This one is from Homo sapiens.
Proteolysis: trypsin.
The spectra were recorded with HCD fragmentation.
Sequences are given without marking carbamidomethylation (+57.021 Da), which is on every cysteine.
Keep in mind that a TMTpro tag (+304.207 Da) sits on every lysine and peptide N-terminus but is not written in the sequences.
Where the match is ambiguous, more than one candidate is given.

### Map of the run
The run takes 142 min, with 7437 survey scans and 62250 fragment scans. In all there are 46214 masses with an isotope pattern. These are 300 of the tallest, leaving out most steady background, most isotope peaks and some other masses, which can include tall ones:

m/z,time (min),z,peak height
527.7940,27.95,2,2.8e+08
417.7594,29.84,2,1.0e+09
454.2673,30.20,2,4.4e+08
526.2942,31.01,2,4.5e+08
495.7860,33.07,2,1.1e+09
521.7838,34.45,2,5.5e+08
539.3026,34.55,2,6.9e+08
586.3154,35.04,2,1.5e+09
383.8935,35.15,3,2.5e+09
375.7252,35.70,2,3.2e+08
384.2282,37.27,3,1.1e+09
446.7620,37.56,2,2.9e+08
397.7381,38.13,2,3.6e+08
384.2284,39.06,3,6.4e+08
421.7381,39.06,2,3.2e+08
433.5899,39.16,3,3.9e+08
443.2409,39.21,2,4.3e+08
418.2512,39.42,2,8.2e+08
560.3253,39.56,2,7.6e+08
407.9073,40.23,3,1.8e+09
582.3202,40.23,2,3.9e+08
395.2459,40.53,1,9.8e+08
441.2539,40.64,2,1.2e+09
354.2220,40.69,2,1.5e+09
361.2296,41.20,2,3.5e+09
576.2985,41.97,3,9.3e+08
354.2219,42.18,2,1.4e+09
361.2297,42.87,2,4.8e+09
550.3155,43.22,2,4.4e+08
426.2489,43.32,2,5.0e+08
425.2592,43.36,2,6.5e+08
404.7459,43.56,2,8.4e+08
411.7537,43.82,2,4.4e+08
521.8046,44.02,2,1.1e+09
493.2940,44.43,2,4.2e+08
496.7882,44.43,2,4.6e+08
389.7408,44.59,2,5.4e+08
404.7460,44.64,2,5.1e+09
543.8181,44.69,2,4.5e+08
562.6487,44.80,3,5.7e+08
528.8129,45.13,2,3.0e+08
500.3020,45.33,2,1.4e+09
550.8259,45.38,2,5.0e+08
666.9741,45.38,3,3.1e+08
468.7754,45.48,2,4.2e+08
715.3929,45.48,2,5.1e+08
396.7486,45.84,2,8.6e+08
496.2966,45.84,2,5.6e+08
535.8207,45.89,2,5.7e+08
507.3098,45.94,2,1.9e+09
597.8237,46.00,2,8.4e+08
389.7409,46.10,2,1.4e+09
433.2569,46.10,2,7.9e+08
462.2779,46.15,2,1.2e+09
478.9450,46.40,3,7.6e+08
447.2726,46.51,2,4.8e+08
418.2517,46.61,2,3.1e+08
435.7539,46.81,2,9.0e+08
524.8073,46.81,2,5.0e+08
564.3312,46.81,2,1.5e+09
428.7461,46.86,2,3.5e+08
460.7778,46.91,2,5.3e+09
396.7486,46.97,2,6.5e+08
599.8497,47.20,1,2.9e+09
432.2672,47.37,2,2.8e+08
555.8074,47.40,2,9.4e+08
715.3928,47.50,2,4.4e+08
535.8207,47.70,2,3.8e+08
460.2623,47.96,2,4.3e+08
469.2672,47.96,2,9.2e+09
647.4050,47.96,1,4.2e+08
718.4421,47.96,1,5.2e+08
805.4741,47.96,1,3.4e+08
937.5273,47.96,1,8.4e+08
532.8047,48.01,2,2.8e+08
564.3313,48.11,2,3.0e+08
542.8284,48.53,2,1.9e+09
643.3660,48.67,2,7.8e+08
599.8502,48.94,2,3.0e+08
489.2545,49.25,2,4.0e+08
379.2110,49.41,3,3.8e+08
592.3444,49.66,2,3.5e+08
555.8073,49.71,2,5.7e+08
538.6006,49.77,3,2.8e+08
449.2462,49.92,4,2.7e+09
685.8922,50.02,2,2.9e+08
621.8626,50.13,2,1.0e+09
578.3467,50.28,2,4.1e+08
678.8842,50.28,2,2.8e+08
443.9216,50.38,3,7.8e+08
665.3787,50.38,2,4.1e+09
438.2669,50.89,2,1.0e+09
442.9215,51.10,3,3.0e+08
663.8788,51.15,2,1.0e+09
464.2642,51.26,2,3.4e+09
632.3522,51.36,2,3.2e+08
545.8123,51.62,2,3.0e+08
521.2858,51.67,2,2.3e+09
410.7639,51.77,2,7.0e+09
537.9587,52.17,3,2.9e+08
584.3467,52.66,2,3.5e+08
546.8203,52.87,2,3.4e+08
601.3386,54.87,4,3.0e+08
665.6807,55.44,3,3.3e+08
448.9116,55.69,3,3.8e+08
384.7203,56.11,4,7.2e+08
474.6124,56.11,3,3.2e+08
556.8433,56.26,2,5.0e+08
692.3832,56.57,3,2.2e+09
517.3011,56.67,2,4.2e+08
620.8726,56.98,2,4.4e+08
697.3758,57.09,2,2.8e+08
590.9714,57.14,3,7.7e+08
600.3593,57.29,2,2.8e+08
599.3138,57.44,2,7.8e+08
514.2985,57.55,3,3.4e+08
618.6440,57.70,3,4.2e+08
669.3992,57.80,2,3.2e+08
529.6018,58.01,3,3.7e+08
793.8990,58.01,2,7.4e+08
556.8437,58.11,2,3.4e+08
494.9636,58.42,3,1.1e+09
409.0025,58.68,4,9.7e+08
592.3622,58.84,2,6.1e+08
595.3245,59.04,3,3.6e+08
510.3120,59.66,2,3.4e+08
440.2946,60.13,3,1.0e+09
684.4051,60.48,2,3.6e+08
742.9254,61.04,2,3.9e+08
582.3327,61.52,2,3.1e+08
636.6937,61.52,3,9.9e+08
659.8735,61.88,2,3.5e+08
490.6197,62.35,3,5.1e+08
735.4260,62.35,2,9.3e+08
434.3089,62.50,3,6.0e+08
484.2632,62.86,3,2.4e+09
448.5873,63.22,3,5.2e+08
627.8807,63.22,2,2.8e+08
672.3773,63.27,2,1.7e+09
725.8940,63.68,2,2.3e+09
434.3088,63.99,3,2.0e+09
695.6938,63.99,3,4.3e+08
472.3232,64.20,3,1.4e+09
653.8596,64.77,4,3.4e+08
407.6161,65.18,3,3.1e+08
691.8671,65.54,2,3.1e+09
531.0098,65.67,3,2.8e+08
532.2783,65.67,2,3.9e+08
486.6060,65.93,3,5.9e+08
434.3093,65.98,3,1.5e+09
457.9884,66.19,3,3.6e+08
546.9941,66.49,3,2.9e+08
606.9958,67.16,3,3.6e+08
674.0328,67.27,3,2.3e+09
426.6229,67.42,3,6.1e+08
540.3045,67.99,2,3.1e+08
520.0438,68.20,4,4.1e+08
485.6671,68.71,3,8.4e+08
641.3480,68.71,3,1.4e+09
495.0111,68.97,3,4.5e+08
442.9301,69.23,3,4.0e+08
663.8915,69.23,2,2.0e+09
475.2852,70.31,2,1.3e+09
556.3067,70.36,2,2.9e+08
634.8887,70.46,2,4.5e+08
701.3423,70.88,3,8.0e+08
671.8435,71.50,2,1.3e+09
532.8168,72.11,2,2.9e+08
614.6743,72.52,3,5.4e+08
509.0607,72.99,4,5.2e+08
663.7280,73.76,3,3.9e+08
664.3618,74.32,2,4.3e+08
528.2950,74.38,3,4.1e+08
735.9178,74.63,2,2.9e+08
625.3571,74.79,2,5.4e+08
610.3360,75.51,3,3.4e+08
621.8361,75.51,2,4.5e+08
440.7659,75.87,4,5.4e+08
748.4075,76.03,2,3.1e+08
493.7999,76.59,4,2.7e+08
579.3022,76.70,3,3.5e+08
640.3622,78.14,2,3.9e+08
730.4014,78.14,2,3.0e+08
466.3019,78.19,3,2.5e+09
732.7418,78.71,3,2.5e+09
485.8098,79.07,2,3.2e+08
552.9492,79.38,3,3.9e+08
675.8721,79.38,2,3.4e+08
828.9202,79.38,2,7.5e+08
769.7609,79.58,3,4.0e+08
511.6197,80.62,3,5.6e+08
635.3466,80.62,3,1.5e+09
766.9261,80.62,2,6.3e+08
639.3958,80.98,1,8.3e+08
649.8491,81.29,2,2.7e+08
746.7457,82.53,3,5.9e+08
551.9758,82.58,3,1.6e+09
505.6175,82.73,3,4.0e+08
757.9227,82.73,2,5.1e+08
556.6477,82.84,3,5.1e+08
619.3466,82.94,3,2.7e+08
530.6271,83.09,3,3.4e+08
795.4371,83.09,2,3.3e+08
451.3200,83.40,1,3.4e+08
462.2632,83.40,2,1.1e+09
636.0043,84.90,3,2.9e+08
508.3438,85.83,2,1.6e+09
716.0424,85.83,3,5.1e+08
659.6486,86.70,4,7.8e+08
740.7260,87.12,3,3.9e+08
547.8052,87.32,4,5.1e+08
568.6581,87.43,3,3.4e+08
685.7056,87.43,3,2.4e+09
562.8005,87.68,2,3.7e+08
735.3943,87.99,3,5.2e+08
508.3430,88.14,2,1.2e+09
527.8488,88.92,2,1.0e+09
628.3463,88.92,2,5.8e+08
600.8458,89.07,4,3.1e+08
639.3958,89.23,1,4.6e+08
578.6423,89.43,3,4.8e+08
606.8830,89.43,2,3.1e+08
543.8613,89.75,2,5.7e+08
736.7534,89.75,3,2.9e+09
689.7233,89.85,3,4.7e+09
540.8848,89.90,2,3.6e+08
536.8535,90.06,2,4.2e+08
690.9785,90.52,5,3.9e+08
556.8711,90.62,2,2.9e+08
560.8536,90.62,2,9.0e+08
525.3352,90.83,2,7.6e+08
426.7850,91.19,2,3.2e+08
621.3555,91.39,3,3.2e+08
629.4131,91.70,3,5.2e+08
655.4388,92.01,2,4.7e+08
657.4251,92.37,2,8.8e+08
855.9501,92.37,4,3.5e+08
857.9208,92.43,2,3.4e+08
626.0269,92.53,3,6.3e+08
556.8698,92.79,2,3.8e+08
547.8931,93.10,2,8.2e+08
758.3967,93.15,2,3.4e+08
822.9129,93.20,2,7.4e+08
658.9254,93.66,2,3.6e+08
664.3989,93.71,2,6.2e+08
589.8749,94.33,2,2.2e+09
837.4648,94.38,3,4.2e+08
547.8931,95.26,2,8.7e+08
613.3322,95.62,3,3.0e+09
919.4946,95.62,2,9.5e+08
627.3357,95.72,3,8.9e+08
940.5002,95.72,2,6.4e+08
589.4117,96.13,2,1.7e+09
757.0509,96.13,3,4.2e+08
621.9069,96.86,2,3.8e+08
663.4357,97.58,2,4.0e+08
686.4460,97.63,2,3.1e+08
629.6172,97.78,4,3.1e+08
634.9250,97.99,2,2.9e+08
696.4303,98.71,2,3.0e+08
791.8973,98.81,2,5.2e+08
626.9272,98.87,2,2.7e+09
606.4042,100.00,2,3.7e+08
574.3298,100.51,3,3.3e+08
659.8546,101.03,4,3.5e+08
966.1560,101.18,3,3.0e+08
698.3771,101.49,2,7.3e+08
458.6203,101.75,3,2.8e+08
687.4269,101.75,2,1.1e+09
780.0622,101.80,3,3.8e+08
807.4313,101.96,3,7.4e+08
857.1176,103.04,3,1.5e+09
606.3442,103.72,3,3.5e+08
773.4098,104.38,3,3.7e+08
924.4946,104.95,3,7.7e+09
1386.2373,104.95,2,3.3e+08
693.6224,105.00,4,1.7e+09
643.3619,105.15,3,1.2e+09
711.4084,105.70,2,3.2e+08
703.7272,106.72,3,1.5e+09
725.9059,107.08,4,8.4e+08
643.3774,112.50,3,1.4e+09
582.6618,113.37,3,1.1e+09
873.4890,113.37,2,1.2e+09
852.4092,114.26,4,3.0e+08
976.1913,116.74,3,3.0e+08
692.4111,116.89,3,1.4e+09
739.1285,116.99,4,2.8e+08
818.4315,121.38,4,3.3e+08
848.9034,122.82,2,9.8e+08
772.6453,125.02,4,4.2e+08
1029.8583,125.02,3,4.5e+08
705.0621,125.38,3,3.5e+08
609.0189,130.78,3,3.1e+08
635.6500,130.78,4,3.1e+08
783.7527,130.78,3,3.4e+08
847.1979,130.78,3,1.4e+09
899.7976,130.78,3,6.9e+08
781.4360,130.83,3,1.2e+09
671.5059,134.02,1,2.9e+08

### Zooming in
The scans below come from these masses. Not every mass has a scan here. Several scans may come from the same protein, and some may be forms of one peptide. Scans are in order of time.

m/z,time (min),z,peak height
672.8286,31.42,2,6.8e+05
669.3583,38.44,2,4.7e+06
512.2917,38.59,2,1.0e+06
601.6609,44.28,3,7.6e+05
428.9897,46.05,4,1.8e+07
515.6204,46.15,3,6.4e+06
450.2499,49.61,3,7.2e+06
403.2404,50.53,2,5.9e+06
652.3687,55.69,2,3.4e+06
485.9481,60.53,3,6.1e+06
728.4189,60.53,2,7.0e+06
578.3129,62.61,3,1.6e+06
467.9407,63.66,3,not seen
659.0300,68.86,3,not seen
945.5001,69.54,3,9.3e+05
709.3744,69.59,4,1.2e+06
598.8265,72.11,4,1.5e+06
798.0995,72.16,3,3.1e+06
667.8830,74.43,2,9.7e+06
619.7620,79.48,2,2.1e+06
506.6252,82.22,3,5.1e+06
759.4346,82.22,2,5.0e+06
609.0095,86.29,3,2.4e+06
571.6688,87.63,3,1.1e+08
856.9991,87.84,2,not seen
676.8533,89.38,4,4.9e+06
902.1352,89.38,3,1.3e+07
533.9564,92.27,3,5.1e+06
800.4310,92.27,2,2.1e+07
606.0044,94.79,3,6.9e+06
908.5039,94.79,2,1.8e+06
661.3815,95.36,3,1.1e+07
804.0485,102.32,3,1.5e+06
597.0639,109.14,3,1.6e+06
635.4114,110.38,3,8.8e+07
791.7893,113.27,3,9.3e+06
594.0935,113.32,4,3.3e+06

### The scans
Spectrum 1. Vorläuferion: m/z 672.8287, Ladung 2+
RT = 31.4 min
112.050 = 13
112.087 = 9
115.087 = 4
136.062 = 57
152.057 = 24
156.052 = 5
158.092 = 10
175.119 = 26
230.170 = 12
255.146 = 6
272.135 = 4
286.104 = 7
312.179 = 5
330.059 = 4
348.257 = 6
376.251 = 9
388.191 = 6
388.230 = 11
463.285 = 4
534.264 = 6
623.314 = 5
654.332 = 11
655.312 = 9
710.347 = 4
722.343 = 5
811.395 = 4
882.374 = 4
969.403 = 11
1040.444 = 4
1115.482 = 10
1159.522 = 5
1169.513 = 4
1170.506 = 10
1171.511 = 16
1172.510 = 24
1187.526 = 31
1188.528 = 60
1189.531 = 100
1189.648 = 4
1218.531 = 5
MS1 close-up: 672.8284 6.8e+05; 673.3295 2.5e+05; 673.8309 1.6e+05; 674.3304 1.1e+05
Rank 1: ASCSTAGSGSR, 0.99
Protein: MAP/microtubule affinity-regulating kinase 4 (MARK4, Q96L34)
What each peak is: 112.087 R-NH3 immonium, 158.092 y1-NH3, 175.119 y1, 348.257 a1, 376.251 b1, 388.191 y4-H2O, 463.285 b2, 534.264 y6, 623.314 b3, 710.347 b4, 722.343 y8, 811.395 b5, 882.374 y9, 969.403 y10

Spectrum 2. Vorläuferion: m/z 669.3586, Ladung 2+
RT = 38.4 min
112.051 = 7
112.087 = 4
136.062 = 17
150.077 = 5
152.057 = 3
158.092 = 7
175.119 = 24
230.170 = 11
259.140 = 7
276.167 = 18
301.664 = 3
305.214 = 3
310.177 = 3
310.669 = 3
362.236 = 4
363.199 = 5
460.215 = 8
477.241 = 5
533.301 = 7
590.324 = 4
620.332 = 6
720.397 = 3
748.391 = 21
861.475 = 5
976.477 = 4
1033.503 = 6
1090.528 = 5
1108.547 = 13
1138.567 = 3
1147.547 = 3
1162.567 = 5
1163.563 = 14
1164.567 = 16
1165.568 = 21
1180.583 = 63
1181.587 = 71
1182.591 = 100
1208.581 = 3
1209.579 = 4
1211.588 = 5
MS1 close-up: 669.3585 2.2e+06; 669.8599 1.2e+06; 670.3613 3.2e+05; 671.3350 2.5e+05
Rank 1: GGGGSQINSTR, 0.99
Protein: mRNA decay activator protein ZFP36L2 (ZFP36L2, P47974)
What each peak is: 112.087 R-NH3 immonium, 158.092 y1-NH3, 175.119 y1, 259.140 y2-NH3, 276.167 y2, 305.214 cleaved tag, 362.236 b1, 363.199 y3, 460.215 y4-NH3, 477.241 y4, 533.301 b4, 590.324 y5, 620.332 b5, 720.397 a6, 748.391 b6, 861.475 b7, 976.477 y10

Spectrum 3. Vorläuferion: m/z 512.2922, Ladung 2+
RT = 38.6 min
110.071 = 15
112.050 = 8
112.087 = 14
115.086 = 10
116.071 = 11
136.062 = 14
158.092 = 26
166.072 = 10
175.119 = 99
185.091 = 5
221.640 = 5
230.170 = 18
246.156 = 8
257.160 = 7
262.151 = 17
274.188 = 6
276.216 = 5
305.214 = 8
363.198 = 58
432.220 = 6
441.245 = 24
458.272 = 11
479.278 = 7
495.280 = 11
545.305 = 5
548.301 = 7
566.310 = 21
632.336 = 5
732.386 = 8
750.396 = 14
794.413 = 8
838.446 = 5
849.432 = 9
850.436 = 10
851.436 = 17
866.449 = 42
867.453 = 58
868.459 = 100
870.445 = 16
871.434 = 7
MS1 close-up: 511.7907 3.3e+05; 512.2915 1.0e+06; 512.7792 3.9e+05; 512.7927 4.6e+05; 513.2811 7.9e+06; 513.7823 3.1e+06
Rank 1: SSSPSVR, 0.99
Protein: Triple functional domain protein (TRIO, O75962) (or a close relative)
What each peak is: 112.087 R-NH3 immonium, 158.092 y1-NH3, 175.119 y1, 257.160 y2-NH3, 274.188 y2, 305.214 cleaved tag, 441.245 y4-NH3, 458.272 y4, 479.278 b2, 545.305 y5, 548.301 b3-H2O, 566.310 b3, 632.336 y6, 732.386 b5-H2O, 750.396 b5

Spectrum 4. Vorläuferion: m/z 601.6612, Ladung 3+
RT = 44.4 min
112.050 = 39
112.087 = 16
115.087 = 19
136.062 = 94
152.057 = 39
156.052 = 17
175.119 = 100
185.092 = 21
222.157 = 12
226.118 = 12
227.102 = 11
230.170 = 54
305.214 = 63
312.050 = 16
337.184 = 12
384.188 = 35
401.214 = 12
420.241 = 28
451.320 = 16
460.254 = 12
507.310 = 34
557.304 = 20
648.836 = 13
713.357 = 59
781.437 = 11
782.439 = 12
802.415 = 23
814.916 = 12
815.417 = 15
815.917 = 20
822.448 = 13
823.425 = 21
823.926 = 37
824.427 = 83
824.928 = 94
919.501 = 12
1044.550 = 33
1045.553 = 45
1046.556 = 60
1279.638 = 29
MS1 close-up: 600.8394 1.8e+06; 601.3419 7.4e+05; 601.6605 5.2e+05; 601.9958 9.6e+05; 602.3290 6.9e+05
Rank 1: TTPQTTRPGPGTER, 0.60
Protein: Cadherin EGF LAG seven-pass G-type receptor 1 (CELSR1, Q9NYQ6), if the peptide is right
What each peak is: 112.087 R-NH3 immonium, 175.119 y1, 305.214 cleaved tag, 507.310 b2, 648.836 y12++, 713.357 y7, 1279.638 y12-NH3

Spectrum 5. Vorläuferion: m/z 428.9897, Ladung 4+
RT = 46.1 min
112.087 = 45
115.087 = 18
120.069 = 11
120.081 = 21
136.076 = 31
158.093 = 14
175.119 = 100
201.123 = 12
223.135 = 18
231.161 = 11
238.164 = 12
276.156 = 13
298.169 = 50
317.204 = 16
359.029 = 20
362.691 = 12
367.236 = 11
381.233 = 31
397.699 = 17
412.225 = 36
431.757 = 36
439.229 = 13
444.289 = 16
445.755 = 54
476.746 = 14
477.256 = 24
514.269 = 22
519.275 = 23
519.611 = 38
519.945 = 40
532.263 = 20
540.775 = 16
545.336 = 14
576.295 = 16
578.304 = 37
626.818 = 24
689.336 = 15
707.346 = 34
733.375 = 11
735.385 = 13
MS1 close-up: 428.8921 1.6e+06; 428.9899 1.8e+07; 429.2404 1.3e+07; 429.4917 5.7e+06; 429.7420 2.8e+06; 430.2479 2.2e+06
Rank 1: RTAQEVETYRR, 0.99
Protein: Probable ATP-dependent RNA helicase DDX5 (DDX5, P17844)
What each peak is: 112.087 R-NH3 immonium, 136.076 Y immonium, 158.093 y1-NH3, 175.119 y1, 231.161 b1++, 298.169 y4++, 317.204 b3++, 362.691 y5++, 381.233 b4++, 412.225 y6++, 445.755 b5++, 476.746 y7++, 477.256 y3-NH3, 532.263 y8-NH3++, 540.775 y8++, 545.336 b2-NH3, 576.295 y9++, 578.304 y4-NH3, 626.818 y10++, 707.346 y5-NH3

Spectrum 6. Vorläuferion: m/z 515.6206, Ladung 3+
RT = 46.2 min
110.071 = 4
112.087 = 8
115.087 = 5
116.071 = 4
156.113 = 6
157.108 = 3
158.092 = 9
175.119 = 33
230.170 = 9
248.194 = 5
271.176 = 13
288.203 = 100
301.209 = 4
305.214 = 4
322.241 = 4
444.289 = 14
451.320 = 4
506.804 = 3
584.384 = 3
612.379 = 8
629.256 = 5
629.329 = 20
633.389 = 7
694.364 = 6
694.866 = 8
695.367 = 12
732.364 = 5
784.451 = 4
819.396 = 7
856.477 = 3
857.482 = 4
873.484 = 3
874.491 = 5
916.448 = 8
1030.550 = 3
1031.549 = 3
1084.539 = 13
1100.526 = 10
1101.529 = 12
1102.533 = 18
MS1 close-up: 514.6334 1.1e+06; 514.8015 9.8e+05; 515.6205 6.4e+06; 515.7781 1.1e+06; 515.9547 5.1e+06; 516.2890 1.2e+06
Rank 1: RPAPSGGASGDLR, 0.99
Protein: mRNA decay activator protein ZFP36L2 (ZFP36L2, P47974)
What each peak is: 112.087 R-NH3 immonium, 157.108 y1-H2O, 158.092 y1-NH3, 175.119 y1, 271.176 y2-NH3, 288.203 y2, 305.214 cleaved tag, 612.379 b3-NH3, 629.329 b11++, 732.364 y8, 819.396 y9, 916.448 y10, 1084.539 y12

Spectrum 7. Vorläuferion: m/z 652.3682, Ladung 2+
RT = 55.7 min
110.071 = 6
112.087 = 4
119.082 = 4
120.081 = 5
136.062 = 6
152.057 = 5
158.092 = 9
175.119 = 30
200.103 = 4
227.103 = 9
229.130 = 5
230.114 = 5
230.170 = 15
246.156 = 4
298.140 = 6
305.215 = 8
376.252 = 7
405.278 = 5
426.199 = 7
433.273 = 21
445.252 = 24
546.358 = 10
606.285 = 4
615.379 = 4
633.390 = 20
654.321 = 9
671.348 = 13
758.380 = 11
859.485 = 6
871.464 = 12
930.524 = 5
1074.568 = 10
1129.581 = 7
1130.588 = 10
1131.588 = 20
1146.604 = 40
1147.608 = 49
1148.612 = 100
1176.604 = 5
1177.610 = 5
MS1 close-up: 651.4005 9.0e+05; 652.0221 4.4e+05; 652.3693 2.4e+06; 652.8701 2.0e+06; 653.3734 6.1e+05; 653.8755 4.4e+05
Rank 1: QLSPEAQAR, 0.99
Protein: PHD finger protein 14 (PHF14, O94880)
What each peak is: 112.087 R-NH3 immonium, 158.092 y1-NH3, 175.119 y1, 229.130 y2-NH3, 246.156 y2, 298.140 int. PEA, 305.215 cleaved tag, 405.278 a1, 426.199 int. PEAQ, 433.273 b1, 445.252 y4, 546.358 b2, 615.379 b3-H2O, 633.390 b3, 654.321 y6-NH3, 671.348 y6, 758.380 y7, 859.485 b5, 871.464 y8, 930.524 b6

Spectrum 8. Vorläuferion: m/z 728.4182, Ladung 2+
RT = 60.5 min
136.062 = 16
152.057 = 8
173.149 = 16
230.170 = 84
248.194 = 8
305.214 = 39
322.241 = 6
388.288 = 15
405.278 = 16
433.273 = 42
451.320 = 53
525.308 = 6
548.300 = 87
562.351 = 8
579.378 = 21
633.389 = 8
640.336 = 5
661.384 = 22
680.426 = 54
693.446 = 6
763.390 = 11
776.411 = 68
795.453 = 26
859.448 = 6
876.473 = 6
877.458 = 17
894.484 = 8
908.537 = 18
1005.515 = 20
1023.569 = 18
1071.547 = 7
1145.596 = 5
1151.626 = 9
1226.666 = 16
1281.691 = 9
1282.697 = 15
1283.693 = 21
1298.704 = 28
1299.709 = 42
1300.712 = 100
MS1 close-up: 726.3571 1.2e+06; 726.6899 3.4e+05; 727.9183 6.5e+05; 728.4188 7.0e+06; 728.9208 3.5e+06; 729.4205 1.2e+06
Rank 1: QDIDTQK, 0.99
Protein: DNA repair protein RAD50 (RAD50, Q92878)
What each peak is: 305.214 cleaved tag, 405.278 a1, 433.273 b1, 451.320 y1, 548.300 b2, 562.351 y2-NH3, 579.378 y2, 633.389 a3, 661.384 b3, 680.426 y3, 776.411 b4, 795.453 y4, 859.448 b5-H2O, 877.458 b5, 908.537 y5, 1005.515 b6, 1023.569 y6

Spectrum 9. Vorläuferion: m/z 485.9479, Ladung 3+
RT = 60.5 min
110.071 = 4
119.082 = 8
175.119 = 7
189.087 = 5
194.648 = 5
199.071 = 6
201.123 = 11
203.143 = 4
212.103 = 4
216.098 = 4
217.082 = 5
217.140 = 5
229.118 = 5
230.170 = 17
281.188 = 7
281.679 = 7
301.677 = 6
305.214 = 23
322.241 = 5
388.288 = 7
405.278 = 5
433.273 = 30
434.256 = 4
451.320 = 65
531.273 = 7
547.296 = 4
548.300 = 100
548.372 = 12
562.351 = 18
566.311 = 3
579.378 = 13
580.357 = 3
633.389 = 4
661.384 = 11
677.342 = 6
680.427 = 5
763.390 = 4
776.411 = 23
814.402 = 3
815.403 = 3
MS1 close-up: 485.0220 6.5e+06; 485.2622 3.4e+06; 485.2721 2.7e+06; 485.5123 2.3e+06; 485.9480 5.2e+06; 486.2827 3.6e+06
The same neutral mass as scan 8, at another charge and at about the same time. Shared peaks include scan 8's b1, b2, b3, b4, y1, y2 and y3.
Rank 1: QDIDTQK, 0.99
Protein: DNA repair protein RAD50 (RAD50, Q92878)
What each peak is: 189.087 int. DT-CO, 199.071 int. DT-H2O, 201.123 int. DI-CO, 217.082 int. DT, 229.118 int. DI, 281.679 y2-NH3++, 305.214 cleaved tag, 405.278 a1, 433.273 b1, 451.320 y1, 531.273 b2-NH3, 548.300 b2, 562.351 y2-NH3, 579.378 y2, 633.389 a3, 661.384 b3, 680.427 y3, 776.411 b4

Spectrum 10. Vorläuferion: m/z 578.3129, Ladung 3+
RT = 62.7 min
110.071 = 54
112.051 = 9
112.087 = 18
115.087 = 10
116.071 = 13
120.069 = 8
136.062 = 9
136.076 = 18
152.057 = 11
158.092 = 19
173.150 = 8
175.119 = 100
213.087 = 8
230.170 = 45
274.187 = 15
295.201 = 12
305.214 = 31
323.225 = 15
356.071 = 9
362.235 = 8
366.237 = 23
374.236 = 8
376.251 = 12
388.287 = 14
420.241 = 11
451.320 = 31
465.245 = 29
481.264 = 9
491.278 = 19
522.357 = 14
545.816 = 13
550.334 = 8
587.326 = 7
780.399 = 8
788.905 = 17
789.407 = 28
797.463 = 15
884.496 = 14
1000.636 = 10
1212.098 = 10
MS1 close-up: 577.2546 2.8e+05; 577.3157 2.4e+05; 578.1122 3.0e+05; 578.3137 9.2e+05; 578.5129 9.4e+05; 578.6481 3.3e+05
Rank 1: ASDRDSPINANLR, 0.90
Protein: Cadherin EGF LAG seven-pass G-type receptor 1 (CELSR1, Q9NYQ6)
What each peak is: 112.087 R-NH3 immonium, 158.092 y1-NH3, 175.119 y1, 305.214 cleaved tag, 376.251 b1, 587.326 y5, 797.463 y7, 884.496 y8

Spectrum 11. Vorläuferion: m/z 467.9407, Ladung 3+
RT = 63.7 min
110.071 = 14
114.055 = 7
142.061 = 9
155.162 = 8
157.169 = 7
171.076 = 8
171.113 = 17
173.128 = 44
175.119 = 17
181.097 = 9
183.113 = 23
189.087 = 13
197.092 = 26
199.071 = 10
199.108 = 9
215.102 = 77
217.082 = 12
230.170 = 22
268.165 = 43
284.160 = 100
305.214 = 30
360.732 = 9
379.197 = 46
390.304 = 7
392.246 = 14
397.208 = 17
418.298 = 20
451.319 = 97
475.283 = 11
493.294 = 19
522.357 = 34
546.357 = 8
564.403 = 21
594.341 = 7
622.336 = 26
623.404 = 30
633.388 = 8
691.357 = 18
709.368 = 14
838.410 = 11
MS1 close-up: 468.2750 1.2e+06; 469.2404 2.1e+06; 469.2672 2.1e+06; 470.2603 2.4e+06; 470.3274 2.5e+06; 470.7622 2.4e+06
Rank 1: STESELK, 0.99
Protein: DNA repair protein RAD50 (RAD50, Q92878)
What each peak is: 305.214 cleaved tag, 392.246 b1, 451.319 y1, 475.283 b2-H2O, 493.294 b2, 564.403 y2, 594.341 a3, 622.336 b3, 691.357 b4-H2O, 709.368 b4, 838.410 b5

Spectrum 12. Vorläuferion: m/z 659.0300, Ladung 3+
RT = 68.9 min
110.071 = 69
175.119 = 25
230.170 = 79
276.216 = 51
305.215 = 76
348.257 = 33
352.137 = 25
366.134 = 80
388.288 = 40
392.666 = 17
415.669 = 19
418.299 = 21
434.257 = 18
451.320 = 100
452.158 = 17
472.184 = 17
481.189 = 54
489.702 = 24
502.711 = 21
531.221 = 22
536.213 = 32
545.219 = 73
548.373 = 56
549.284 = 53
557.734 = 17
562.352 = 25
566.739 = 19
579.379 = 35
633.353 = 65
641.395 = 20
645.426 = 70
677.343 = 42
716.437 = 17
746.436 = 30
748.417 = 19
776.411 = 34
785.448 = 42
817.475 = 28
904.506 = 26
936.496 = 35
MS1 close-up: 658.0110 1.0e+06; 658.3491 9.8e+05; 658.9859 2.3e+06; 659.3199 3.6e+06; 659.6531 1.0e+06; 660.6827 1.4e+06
Rank 1: NVDLASPEEHQK, 0.99
Protein: Protein PALS1 (PALS1, Q8N3R9)
What each peak is: 110.071 H immonium, 305.215 cleaved tag, 451.320 y1, 562.352 y2-NH3, 579.379 y2, 633.353 b3, 716.437 y3, 746.436 b4, 817.475 b5, 904.506 b6

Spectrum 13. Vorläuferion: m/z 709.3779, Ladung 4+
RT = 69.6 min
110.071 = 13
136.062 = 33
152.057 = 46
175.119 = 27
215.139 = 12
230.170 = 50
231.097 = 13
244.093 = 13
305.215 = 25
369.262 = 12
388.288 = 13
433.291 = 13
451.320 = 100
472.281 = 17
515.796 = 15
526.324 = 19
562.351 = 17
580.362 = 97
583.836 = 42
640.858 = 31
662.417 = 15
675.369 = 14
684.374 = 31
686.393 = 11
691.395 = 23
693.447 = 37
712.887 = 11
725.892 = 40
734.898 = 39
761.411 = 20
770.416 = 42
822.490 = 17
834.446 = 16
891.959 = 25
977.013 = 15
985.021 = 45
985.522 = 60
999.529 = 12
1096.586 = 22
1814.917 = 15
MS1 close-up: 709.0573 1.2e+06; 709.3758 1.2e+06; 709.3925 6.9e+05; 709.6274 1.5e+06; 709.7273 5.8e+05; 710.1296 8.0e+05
Rank 1: KQGEDNSTAQDTEELEK, 0.99
Protein: Protein LYRIC (MTDH, Q86UE4)
What each peak is: 231.097 int. TE, 244.093 int. QD, 305.215 cleaved tag, 369.262 b1++, 433.291 b2++, 451.320 y1, 526.324 b4++, 562.351 y2-H2O, 580.362 y2, 583.836 b5++, 640.858 b6++, 675.369 b7-H2O++, 684.374 b7++, 693.447 y3, 725.892 b8-H2O++, 734.898 b8++, 761.411 b9-H2O++, 770.416 b9++, 822.490 y4, 834.446 b10++, 891.959 b11++

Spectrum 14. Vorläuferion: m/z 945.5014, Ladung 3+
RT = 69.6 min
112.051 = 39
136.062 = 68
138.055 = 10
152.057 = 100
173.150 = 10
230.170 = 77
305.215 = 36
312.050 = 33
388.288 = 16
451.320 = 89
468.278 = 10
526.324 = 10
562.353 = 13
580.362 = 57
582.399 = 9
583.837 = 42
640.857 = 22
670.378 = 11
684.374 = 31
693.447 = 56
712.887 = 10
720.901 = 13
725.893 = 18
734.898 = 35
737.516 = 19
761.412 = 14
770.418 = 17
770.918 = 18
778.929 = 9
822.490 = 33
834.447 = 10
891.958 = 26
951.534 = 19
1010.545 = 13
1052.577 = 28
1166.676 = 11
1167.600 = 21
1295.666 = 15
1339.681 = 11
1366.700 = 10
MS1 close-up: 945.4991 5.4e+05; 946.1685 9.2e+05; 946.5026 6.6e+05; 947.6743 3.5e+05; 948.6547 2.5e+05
The same neutral mass as scan 13, at another charge and at about the same time. Shared peaks include that scan's b8++, b9++, b10++, b11++, y1, y2, y3 and y4.
Rank 1: KQGEDNSTAQDTEELEK, 0.99
Protein: Protein LYRIC (MTDH, Q86UE4)
What each peak is: 305.215 cleaved tag, 451.320 y1, 526.324 b4++, 562.353 y2-H2O, 580.362 y2, 583.837 b5++, 640.857 b6++, 684.374 b7++, 693.447 y3, 725.893 b8-H2O++, 734.898 b8++, 737.516 b1, 761.412 b9-H2O++, 770.418 b9++, 770.918 b9++ 13C, 822.490 y4, 834.447 b10++, 891.958 b11++, 951.534 y5, 1052.577 y6, 1166.676 b5, 1167.600 y7, 1295.666 y8, 1366.700 y9

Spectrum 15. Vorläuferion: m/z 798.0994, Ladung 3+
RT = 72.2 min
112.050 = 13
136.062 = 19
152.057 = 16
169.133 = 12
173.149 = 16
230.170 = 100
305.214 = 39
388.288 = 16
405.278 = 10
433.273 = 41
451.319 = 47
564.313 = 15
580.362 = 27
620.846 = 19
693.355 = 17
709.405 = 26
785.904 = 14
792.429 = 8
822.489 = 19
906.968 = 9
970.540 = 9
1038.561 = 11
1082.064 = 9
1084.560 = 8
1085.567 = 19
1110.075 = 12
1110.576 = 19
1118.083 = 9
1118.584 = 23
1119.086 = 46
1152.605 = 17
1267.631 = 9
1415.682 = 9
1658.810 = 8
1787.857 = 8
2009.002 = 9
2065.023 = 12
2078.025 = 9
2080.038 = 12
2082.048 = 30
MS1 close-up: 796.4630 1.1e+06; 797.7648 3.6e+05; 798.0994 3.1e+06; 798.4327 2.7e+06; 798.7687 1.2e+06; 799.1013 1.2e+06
Rank 1: QMEKDNSELEEK, 0.99
Protein: DNA repair protein RAD50 (RAD50, Q92878)
What each peak is: 305.214 cleaved tag, 405.278 a1, 433.273 b1, 451.319 y1, 564.313 b2, 580.362 y2, 620.846 b5++, 693.355 b3, 709.405 y3, 785.904 b8++, 792.429 p-NH3+++, 822.489 y4, 906.968 b10++, 1038.561 y6, 1152.605 y7, 1267.631 y8

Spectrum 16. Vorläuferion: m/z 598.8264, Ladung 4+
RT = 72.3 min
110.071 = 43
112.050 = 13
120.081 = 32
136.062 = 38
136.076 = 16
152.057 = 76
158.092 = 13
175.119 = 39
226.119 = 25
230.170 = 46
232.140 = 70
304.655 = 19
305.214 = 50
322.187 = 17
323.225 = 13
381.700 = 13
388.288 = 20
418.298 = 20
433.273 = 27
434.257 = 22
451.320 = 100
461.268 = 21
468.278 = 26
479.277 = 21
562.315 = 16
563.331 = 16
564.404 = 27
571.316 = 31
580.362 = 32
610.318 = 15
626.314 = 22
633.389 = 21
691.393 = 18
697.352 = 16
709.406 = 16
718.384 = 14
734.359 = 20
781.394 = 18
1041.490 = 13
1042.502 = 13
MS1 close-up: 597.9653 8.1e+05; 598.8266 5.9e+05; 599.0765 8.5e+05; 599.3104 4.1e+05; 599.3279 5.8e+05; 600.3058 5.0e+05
Same neutral mass as scan 15, in a different charge state and at about the same time. Recurring here: that scan's b1, y1, y2 and y3.
Rank 1: QMEKDNSELEEK, 0.90
Protein: DNA repair protein RAD50 (RAD50, Q92878)
What each peak is: 305.214 cleaved tag, 433.273 b1, 451.320 y1, 563.331 b4++, 580.362 y2, 691.393 y3-H2O, 709.406 y3

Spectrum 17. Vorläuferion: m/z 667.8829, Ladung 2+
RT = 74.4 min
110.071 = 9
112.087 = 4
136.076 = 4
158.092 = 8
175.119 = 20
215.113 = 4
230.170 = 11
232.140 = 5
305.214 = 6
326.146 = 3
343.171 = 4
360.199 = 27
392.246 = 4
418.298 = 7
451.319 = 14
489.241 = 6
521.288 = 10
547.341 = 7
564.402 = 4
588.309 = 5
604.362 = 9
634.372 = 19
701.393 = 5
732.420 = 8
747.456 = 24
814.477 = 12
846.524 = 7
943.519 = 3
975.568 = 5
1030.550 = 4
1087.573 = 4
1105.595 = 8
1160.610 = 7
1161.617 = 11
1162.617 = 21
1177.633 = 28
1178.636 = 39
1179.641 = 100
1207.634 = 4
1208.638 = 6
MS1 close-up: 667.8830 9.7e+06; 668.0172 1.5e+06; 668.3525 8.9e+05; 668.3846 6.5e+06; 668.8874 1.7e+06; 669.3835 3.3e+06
Rank 1: SELLVEQGR, 0.99
Protein: DNA repair protein RAD50 (RAD50, Q92878)
What each peak is: 112.087 R-NH3 immonium, 158.092 y1-NH3, 175.119 y1, 215.113 y2-NH3, 232.140 y2, 305.214 cleaved tag, 343.171 y3-NH3, 360.199 y3, 392.246 b1, 489.241 y4, 521.288 b2, 588.309 y5, 634.372 b3, 701.393 y6, 747.456 b4, 814.477 y7, 846.524 b5, 943.519 y8, 975.568 b6

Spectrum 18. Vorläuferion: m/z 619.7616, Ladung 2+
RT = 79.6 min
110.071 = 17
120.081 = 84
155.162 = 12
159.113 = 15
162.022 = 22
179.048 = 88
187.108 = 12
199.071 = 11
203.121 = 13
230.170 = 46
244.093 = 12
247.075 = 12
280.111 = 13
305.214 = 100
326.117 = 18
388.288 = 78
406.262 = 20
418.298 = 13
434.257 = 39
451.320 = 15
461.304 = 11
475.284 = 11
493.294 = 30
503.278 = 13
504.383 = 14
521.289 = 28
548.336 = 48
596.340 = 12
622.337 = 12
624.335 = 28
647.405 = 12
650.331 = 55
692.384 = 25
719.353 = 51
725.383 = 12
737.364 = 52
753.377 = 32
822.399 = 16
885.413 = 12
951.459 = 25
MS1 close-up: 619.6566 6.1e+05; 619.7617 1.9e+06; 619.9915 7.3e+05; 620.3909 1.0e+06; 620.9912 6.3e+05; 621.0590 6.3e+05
Rank 1: TSMECFC, 0.99
Protein: COMM domain-containing protein 7 (COMMD7, Q86VX2)
What each peak is: 120.081 F immonium, 179.048 y1, 305.214 cleaved tag, 326.117 y2, 406.262 b1, 475.284 b2-H2O, 493.294 b2, 596.340 a3, 624.335 b3, 725.383 a4, 753.377 b4

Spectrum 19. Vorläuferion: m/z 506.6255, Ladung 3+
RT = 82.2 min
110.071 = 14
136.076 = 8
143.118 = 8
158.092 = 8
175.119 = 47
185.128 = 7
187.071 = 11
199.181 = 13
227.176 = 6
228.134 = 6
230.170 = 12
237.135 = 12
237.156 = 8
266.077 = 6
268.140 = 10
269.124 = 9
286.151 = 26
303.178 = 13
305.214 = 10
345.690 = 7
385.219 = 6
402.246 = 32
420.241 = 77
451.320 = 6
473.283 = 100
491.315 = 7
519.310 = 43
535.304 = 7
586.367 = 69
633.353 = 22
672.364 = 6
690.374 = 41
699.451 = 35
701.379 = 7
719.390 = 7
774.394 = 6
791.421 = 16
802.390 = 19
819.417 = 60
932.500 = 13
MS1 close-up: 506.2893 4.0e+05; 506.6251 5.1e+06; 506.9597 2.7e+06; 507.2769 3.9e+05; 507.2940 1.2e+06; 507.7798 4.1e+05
Rank 1: DVNGELIAVQR, 0.99
Protein: DNA repair protein RAD50 (RAD50, Q92878)
What each peak is: 158.092 y1-NH3, 175.119 y1, 185.128 int. IA, 187.071 int. GE, 199.181 int. LI-CO, 227.176 int. LI, 228.134 int. VQ, 286.151 y2-NH3, 303.178 y2, 305.214 cleaved tag, 385.219 y3-NH3, 402.246 y3, 420.241 b1, 473.283 y4, 491.315 a2, 519.310 b2, 586.367 y5, 633.353 b3, 672.364 b4-H2O, 690.374 b4, 699.451 y6, 791.421 a5, 802.390 b5-NH3, 819.417 b5, 932.500 b6

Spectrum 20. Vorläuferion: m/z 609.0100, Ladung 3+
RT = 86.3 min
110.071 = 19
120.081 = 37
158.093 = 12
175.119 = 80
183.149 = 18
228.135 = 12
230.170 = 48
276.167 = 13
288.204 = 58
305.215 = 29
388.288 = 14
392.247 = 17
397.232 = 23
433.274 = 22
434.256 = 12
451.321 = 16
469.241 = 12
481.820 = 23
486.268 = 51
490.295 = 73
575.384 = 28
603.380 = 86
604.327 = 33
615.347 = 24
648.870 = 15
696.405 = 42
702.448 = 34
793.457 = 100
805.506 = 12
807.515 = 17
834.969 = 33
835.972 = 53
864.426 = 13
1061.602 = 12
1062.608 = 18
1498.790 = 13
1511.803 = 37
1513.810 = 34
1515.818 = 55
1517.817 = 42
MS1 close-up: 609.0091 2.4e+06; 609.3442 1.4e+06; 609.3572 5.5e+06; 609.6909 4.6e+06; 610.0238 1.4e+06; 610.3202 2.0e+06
Rank 1: QGIVQSDPPIPVDR, 0.99
Protein: ADP-ribosylation factor-binding protein GGA3 (GGA3, Q9NZ52)
What each peak is: 158.093 y1-NH3, 175.119 y1, 228.135 int. VQ, 305.215 cleaved tag, 397.232 y7++, 433.274 b1, 469.241 y4-NH3, 486.268 y4, 490.295 b2, 575.384 a3, 603.380 b3, 696.405 y6, 702.448 b4, 793.457 y7

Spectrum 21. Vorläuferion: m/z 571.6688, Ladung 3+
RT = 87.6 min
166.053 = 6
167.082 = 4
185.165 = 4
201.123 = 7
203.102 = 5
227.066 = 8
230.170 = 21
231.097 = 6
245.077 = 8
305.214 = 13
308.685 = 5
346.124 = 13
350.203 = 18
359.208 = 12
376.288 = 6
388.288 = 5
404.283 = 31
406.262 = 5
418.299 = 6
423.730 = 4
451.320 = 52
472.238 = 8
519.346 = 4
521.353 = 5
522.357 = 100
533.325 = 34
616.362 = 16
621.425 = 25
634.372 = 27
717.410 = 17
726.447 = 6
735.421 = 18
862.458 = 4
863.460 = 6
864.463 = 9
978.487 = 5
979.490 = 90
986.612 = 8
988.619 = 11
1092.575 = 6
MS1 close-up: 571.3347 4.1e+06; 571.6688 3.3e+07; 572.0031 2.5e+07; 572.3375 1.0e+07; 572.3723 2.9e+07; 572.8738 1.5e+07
Rank 1: VETTEDLVAK, 0.99
Protein: Electron transfer flavoprotein subunit beta (ETFB, P38117)
What each peak is: 203.102 int. TT, 227.066 int. ED-H2O, 231.097 int. ET, 245.077 int. ED, 305.214 cleaved tag, 346.124 int. TED, 376.288 a1, 404.283 b1, 451.320 y1, 522.357 y2, 533.325 b2, 616.362 b3-H2O, 621.425 y3, 634.372 b3, 717.410 b4-H2O, 735.421 b4, 864.463 b5, 979.490 b6, 1092.575 b7

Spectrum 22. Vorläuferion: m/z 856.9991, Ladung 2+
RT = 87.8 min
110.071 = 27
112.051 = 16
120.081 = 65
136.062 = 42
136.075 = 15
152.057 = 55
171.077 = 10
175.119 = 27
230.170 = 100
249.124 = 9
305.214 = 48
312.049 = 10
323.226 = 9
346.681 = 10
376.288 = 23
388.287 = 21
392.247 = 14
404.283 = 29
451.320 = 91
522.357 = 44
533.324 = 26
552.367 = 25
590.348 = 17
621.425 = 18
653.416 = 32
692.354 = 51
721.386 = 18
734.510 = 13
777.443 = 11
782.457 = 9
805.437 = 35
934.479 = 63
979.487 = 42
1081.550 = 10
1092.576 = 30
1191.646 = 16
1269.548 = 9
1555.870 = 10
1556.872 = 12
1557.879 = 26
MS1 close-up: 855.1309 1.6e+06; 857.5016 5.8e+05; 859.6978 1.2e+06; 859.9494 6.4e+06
Same neutral mass as scan 21, at another charge and at about the same time. Recurring here: that scan's b1, b2, b6, b7, y1, y2 and y3.
Rank 1: VETTEDLVAK, 0.99
Protein: Electron transfer flavoprotein subunit beta (ETFB, P38117)
What each peak is: 305.214 cleaved tag, 376.288 a1, 404.283 b1, 451.320 y1, 522.357 y2, 533.324 b2, 621.425 y3, 734.510 y4, 979.487 b6, 1092.576 b7, 1191.646 b8

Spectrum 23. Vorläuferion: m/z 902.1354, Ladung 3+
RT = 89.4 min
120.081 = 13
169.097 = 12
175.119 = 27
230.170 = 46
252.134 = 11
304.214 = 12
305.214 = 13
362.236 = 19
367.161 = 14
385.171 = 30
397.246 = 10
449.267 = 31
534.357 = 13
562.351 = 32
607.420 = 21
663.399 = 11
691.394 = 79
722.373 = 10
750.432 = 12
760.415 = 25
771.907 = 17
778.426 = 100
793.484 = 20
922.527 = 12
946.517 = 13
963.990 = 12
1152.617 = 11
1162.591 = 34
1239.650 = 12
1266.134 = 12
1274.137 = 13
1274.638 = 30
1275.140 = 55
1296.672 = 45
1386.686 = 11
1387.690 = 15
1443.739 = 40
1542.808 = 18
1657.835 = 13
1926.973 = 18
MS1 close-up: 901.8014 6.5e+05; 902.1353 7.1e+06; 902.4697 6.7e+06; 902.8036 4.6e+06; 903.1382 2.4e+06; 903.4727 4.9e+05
Rank 1: GSLESPATDVFGSTEEGEKR, 0.99
Protein: 26S proteasome non-ATPase regulatory subunit 12 (PSMD12, O00232)
What each peak is: 120.081 F immonium, 169.097 int. PA, 175.119 y1, 304.214 y2++, 305.214 cleaved tag, 362.236 b1, 385.171 int. ESPA, 397.246 y4++, 449.267 b2, 534.357 a3, 562.351 b3, 607.420 y2, 663.399 a4, 691.394 b4, 722.373 y10++, 750.432 a5, 760.415 b5-H2O, 771.907 y11++, 778.426 b5, 793.484 y4, 922.527 y5, 946.517 b7, 963.990 y15++, 1152.617 y7, 1162.591 b9, 1239.650 y8, 1296.672 y9, 1443.739 y10, 1542.808 y11, 1657.835 y12, 1926.973 y15

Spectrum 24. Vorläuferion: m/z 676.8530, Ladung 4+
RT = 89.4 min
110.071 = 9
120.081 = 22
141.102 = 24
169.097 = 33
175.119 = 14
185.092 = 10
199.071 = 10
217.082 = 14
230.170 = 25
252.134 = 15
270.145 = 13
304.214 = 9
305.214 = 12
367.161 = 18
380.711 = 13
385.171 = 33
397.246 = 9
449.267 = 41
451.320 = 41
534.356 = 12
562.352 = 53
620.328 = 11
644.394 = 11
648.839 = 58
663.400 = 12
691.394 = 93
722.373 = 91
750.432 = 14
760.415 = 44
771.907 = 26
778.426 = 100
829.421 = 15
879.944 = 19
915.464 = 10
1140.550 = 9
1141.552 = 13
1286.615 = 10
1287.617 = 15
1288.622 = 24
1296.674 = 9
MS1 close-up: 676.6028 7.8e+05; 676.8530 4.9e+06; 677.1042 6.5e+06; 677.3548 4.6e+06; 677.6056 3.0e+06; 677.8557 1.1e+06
The same neutral mass as scan 23, at another charge and at about the same time. Recurring here: that scan's b4, b5, y1, y2++, y4++, y9, y10++ and y11++.
Rank 1: GSLESPATDVFGSTEEGEKR, 0.99
Protein: 26S proteasome non-ATPase regulatory subunit 12 (PSMD12, O00232)
What each peak is: 120.081 F immonium, 141.102 int. PA-CO, 169.097 int. PA, 175.119 y1, 185.092 int. SP, 199.071 int. ES-H2O, 217.082 int. ES, 252.134 int. PAT-H2O, 270.145 int. PAT, 304.214 y2++, 305.214 cleaved tag, 385.171 int. ESPA, 397.246 y4++, 449.267 b2, 534.356 a3, 562.352 b3, 620.328 y8++, 648.839 y9++, 663.400 a4, 691.394 b4, 722.373 y10++, 750.432 a5, 760.415 b5-H2O, 771.907 y11++, 778.426 b5, 829.421 y12++, 879.944 y13++, 915.464 y14++, 1296.674 y9

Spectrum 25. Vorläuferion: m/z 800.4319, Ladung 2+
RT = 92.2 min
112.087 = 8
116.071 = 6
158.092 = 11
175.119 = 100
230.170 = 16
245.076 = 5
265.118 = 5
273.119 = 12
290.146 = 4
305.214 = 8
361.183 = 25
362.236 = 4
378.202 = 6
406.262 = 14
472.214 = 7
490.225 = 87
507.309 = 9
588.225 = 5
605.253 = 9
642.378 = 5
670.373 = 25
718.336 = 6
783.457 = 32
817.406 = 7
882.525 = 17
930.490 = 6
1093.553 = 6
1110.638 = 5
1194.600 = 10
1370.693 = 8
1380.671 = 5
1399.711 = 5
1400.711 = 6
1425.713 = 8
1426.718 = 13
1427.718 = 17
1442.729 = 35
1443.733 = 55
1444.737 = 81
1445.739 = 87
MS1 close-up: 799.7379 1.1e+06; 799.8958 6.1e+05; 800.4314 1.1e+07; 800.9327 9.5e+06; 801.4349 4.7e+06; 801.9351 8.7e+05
Rank 1: TTYLVLDEADR, 0.99
Protein: Probable ATP-dependent RNA helicase DDX5 (DDX5, P17844)
What each peak is: 112.087 R-NH3 immonium, 158.092 y1-NH3, 175.119 y1, 245.076 int. DE, 265.118 int. TY, 273.119 y2-NH3, 290.146 y2, 305.214 cleaved tag, 361.183 y3, 378.202 int. TYL, 406.262 b1, 472.214 y4-H2O, 490.225 y4, 507.309 b2, 588.225 y5-NH3, 605.253 y5, 642.378 a3, 670.373 b3, 718.336 y6, 783.457 b4, 817.406 y7, 882.525 b5, 930.490 y8, 1093.553 y9, 1110.638 b7, 1194.600 y10

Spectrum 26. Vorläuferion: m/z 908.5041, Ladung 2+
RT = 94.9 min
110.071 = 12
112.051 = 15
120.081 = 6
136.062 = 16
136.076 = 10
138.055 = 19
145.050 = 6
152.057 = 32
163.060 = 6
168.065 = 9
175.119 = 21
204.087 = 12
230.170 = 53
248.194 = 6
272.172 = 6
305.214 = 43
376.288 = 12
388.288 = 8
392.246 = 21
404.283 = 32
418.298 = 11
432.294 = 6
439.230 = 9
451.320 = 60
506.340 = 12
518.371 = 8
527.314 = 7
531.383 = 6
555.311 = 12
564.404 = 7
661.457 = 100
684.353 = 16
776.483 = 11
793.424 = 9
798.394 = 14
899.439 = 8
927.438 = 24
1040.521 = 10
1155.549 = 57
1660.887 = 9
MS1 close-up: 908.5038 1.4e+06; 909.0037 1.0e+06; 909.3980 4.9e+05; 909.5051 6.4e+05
Rank 1: SYENELDPLK, 0.99
Protein: DNA repair protein RAD50 (RAD50, Q92878)
What each peak is: 136.076 Y immonium, 305.214 cleaved tag, 392.246 b1, 451.320 y1, 527.314 a2, 555.311 b2, 564.404 y2, 661.457 y3, 684.353 b3, 776.483 y4, 798.394 b4, 899.439 a5, 927.438 b5, 1040.521 b6, 1155.549 b7

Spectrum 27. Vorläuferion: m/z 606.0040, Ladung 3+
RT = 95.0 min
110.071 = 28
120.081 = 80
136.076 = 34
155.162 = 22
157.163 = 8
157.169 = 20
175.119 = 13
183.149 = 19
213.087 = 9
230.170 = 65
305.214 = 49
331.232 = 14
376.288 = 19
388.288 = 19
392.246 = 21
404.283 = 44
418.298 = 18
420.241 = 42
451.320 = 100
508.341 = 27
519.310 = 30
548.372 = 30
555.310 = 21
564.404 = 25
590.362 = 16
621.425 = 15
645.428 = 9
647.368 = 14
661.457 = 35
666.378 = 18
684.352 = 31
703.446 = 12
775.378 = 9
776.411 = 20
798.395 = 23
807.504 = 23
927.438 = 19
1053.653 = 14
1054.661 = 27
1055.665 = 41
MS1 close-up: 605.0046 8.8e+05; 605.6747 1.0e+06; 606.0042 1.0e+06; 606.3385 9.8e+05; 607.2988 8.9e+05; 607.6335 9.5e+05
The same neutral mass as scan 26, at another charge and at about the same time. Recurring here: scan 26's b1, b2, b3, b4, b5, y1, y2 and y3.
Rank 1: SYENELDPLK, 0.99
Protein: DNA repair protein RAD50 (RAD50, Q92878)
What each peak is: 136.076 Y immonium, 305.214 cleaved tag, 331.232 y3++, 392.246 b1, 451.320 y1, 555.310 b2, 564.404 y2, 661.457 y3, 684.352 b3, 798.395 b4, 927.438 b5

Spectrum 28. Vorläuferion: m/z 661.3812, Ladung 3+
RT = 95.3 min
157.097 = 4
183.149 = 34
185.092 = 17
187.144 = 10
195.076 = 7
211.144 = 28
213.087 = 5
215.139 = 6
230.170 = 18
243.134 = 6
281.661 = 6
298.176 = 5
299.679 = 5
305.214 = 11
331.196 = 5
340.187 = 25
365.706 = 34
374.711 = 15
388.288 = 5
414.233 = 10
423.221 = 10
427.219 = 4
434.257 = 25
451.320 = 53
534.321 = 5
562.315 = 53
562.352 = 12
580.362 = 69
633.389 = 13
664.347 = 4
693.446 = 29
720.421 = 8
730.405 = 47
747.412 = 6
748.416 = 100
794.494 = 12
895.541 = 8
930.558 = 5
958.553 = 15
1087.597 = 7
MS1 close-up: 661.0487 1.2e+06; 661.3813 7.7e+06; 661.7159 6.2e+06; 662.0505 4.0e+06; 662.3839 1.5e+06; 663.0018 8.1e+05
Rank 1: EQVSPLETTLEK, 0.99
Protein: DNA repair protein RAD50 (RAD50, Q92878)
What each peak is: 157.097 int. SP-CO, 183.149 int. PL-CO, 185.092 int. SP, 187.144 int. TL-CO, 211.144 int. PL, 215.139 int. TL, 243.134 int. LE, 298.176 int. SPL, 305.214 cleaved tag, 340.187 int. PLE, 427.219 int. SPLE, 434.257 b1, 451.320 y1, 534.321 a2, 562.315 b2, 562.352 y2-H2O, 580.362 y2, 633.389 a3, 693.446 y3, 720.421 a4, 730.405 b4-H2O, 748.416 b4, 794.494 y4, 895.541 y5, 930.558 a6, 958.553 b6, 1087.597 b7

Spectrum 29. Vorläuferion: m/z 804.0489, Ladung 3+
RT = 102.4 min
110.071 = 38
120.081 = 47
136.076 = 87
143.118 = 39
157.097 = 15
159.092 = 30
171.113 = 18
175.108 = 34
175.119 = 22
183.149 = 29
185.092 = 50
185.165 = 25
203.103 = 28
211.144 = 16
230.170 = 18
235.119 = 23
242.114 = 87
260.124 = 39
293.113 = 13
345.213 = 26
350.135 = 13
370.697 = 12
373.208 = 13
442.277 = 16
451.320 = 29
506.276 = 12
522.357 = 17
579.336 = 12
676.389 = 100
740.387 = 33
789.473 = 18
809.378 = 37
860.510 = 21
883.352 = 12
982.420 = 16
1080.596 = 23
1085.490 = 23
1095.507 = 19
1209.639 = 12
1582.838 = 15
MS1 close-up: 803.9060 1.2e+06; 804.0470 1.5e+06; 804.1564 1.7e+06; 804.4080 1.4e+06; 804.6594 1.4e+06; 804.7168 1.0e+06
Rank 1: GTGCEFELWDCGGDAK, 0.90
Protein: Intraflagellar transport protein 22 homolog (IFT22, Q9H7X7)
What each peak is: 120.081 F immonium, 159.092 W immonium, 451.320 y1, 522.357 y2, 676.389 y4-H2O, 809.378 b5, 1085.490 b7

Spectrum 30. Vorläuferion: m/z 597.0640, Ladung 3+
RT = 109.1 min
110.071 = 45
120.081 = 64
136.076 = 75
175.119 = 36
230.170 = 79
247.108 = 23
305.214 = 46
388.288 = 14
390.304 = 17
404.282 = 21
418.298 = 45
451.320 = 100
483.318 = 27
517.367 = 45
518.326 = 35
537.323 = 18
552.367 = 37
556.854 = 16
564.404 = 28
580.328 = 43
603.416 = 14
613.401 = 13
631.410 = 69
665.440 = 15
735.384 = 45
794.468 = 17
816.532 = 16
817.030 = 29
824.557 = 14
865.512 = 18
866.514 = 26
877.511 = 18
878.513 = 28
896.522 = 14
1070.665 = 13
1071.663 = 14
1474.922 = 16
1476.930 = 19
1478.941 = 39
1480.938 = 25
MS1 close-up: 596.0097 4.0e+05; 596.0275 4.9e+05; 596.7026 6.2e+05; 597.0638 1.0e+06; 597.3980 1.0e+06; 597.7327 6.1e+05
Rank 1: LKDFLIK, 0.99
Protein: DNA polymerase subunit gamma-2 (POLG2, Q9UHN1)
What each peak is: 120.081 F immonium, 305.214 cleaved tag, 390.304 a1, 418.298 b1, 451.320 y1, 483.318 b3++, 556.854 b4++, 564.404 y2, 824.557 y4

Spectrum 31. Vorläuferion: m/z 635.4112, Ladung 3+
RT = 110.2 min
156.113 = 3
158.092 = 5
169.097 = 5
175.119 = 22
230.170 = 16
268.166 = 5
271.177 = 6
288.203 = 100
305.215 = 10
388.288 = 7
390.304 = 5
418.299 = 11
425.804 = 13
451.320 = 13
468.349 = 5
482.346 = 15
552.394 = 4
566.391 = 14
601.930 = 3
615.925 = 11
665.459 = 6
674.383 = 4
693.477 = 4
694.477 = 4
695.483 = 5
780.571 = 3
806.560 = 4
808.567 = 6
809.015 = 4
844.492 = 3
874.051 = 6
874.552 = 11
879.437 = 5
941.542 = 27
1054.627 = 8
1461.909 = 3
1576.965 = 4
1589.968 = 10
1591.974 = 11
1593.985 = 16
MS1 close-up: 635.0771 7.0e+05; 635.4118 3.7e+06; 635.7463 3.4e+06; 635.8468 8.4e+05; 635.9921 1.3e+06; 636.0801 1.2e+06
Rank 1: LKLPAVVTADLR, 0.99
Protein: Electron transfer flavoprotein subunit beta (ETFB, P38117)
What each peak is: 158.092 y1-NH3, 169.097 int. PA, 175.119 y1, 268.166 int. PAV, 271.177 y2-NH3, 288.203 y2, 305.215 cleaved tag, 390.304 a1, 418.299 b1, 425.804 b2++, 482.346 b3++, 566.391 b5++, 615.925 b6++, 665.459 b7++, 674.383 y6, 809.015 b10++, 844.492 y8, 941.542 y9, 1054.627 y10

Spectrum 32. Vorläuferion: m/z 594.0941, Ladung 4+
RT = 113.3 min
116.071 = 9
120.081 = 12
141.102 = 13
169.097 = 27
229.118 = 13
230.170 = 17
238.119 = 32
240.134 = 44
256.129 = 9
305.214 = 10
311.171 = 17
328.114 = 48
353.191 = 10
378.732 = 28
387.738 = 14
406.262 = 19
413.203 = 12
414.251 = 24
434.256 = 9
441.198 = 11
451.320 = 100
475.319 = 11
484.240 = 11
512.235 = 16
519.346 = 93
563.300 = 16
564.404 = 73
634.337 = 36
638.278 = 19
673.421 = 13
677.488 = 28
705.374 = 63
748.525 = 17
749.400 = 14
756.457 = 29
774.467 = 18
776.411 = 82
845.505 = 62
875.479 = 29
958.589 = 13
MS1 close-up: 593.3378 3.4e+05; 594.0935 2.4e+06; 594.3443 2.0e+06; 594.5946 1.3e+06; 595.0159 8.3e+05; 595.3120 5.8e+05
Rank 1: EEAAAVPAAAPDDLALLK, 0.99
Protein: Protein LYRIC (MTDH, Q86UE4)
What each peak is: 141.102 int. PA-CO, 169.097 int. PA, 229.118 int. DL, 240.134 int. PAA, 305.214 cleaved tag, 311.171 int. PAAA, 328.114 int. PDD, 406.262 a1, 434.256 b1, 441.198 int. PDDL, 451.320 y1, 512.235 int. PDDLA, 563.300 b2, 564.404 y2, 634.337 b3, 677.488 y3, 705.374 b4, 748.525 y4, 776.411 b5, 875.479 b6

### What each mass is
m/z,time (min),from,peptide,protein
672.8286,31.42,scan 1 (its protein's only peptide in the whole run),ASCSTAGSGSR,MARK4 (rests on one peptide)
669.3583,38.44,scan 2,GGGGSQINSTR,ZFP36L2
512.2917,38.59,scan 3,SSSPSVR,TRIO (or a close relative)
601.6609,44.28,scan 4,TTPQTTRPGPGTER (uncertain),"CELSR1, if the peptide is right"
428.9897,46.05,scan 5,RTAQEVETYRR,DDX5
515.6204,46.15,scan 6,RPAPSGGASGDLR,ZFP36L2
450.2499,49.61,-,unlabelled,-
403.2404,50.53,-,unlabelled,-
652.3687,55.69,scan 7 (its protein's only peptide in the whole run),QLSPEAQAR,PHF14 (rests on one peptide)
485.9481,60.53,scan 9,QDIDTQK,RAD50
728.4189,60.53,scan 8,QDIDTQK,RAD50
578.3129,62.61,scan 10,ASDRDSPINANLR,CELSR1
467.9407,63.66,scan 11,STESELK,RAD50
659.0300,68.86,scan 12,NVDLASPEEHQK,PALS1
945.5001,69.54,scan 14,KQGEDNSTAQDTEELEK,MTDH
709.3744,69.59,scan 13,KQGEDNSTAQDTEELEK,MTDH
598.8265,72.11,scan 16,QMEKDNSELEEK,RAD50
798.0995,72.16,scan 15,QMEKDNSELEEK,RAD50
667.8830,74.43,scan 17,SELLVEQGR,RAD50
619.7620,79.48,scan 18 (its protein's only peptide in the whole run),TSMECFC,COMMD7 (rests on one peptide)
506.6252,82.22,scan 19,DVNGELIAVQR,RAD50
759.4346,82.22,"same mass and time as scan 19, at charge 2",DVNGELIAVQR,RAD50
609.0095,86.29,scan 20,QGIVQSDPPIPVDR,GGA3
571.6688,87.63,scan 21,VETTEDLVAK,ETFB
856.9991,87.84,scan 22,VETTEDLVAK,ETFB
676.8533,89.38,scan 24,GSLESPATDVFGSTEEGEKR,PSMD12
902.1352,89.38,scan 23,GSLESPATDVFGSTEEGEKR,PSMD12
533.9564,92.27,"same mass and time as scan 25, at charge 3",TTYLVLDEADR,DDX5
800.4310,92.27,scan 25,TTYLVLDEADR,DDX5
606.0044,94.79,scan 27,SYENELDPLK,RAD50
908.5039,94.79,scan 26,SYENELDPLK,RAD50
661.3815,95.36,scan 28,EQVSPLETTLEK,RAD50
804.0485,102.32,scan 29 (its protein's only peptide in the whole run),GTGCEFELWDCGGDAK,IFT22 (rests on one peptide)
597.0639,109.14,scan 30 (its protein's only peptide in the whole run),LKDFLIK,POLG2 (rests on one peptide)
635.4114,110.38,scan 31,LKLPAVVTADLR,ETFB
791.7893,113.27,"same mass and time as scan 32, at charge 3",EEAAAVPAAAPDDLALLK,MTDH
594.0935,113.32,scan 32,EEAAAVPAAAPDDLALLK,MTDH

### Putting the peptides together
- Scans 2 and 6: 2 peptides of mRNA decay activator protein ZFP36L2 (ZFP36L2, P47974). These scans cover residues 143-153 and 222-234 of its 494 residues.
- Scans 5 and 25: 2 peptides of Probable ATP-dependent RNA helicase DDX5 (DDX5, P17844). These scans cover residues 68-78 and 242-252 of its 614 residues.
- Scans 8, 9, 11, 15, 16, 17, 19, 26, 27 and 28: 7 peptides of DNA repair protein RAD50 (RAD50, Q92878). These scans cover residues 88-98, 243-252, 281-292, 344-352, 714-720, 910-921 and 1006-1012 of its 1312 residues.
- Scans 13, 14 and 32: 2 peptides of Protein LYRIC (MTDH, Q86UE4). These scans cover residues 90-107 and 451-467 of its 582 residues.
- Scans 21, 22 and 31: 2 peptides of Electron transfer flavoprotein subunit beta (ETFB, P38117). These scans cover residues 175-186 and 239-248 of its 255 residues.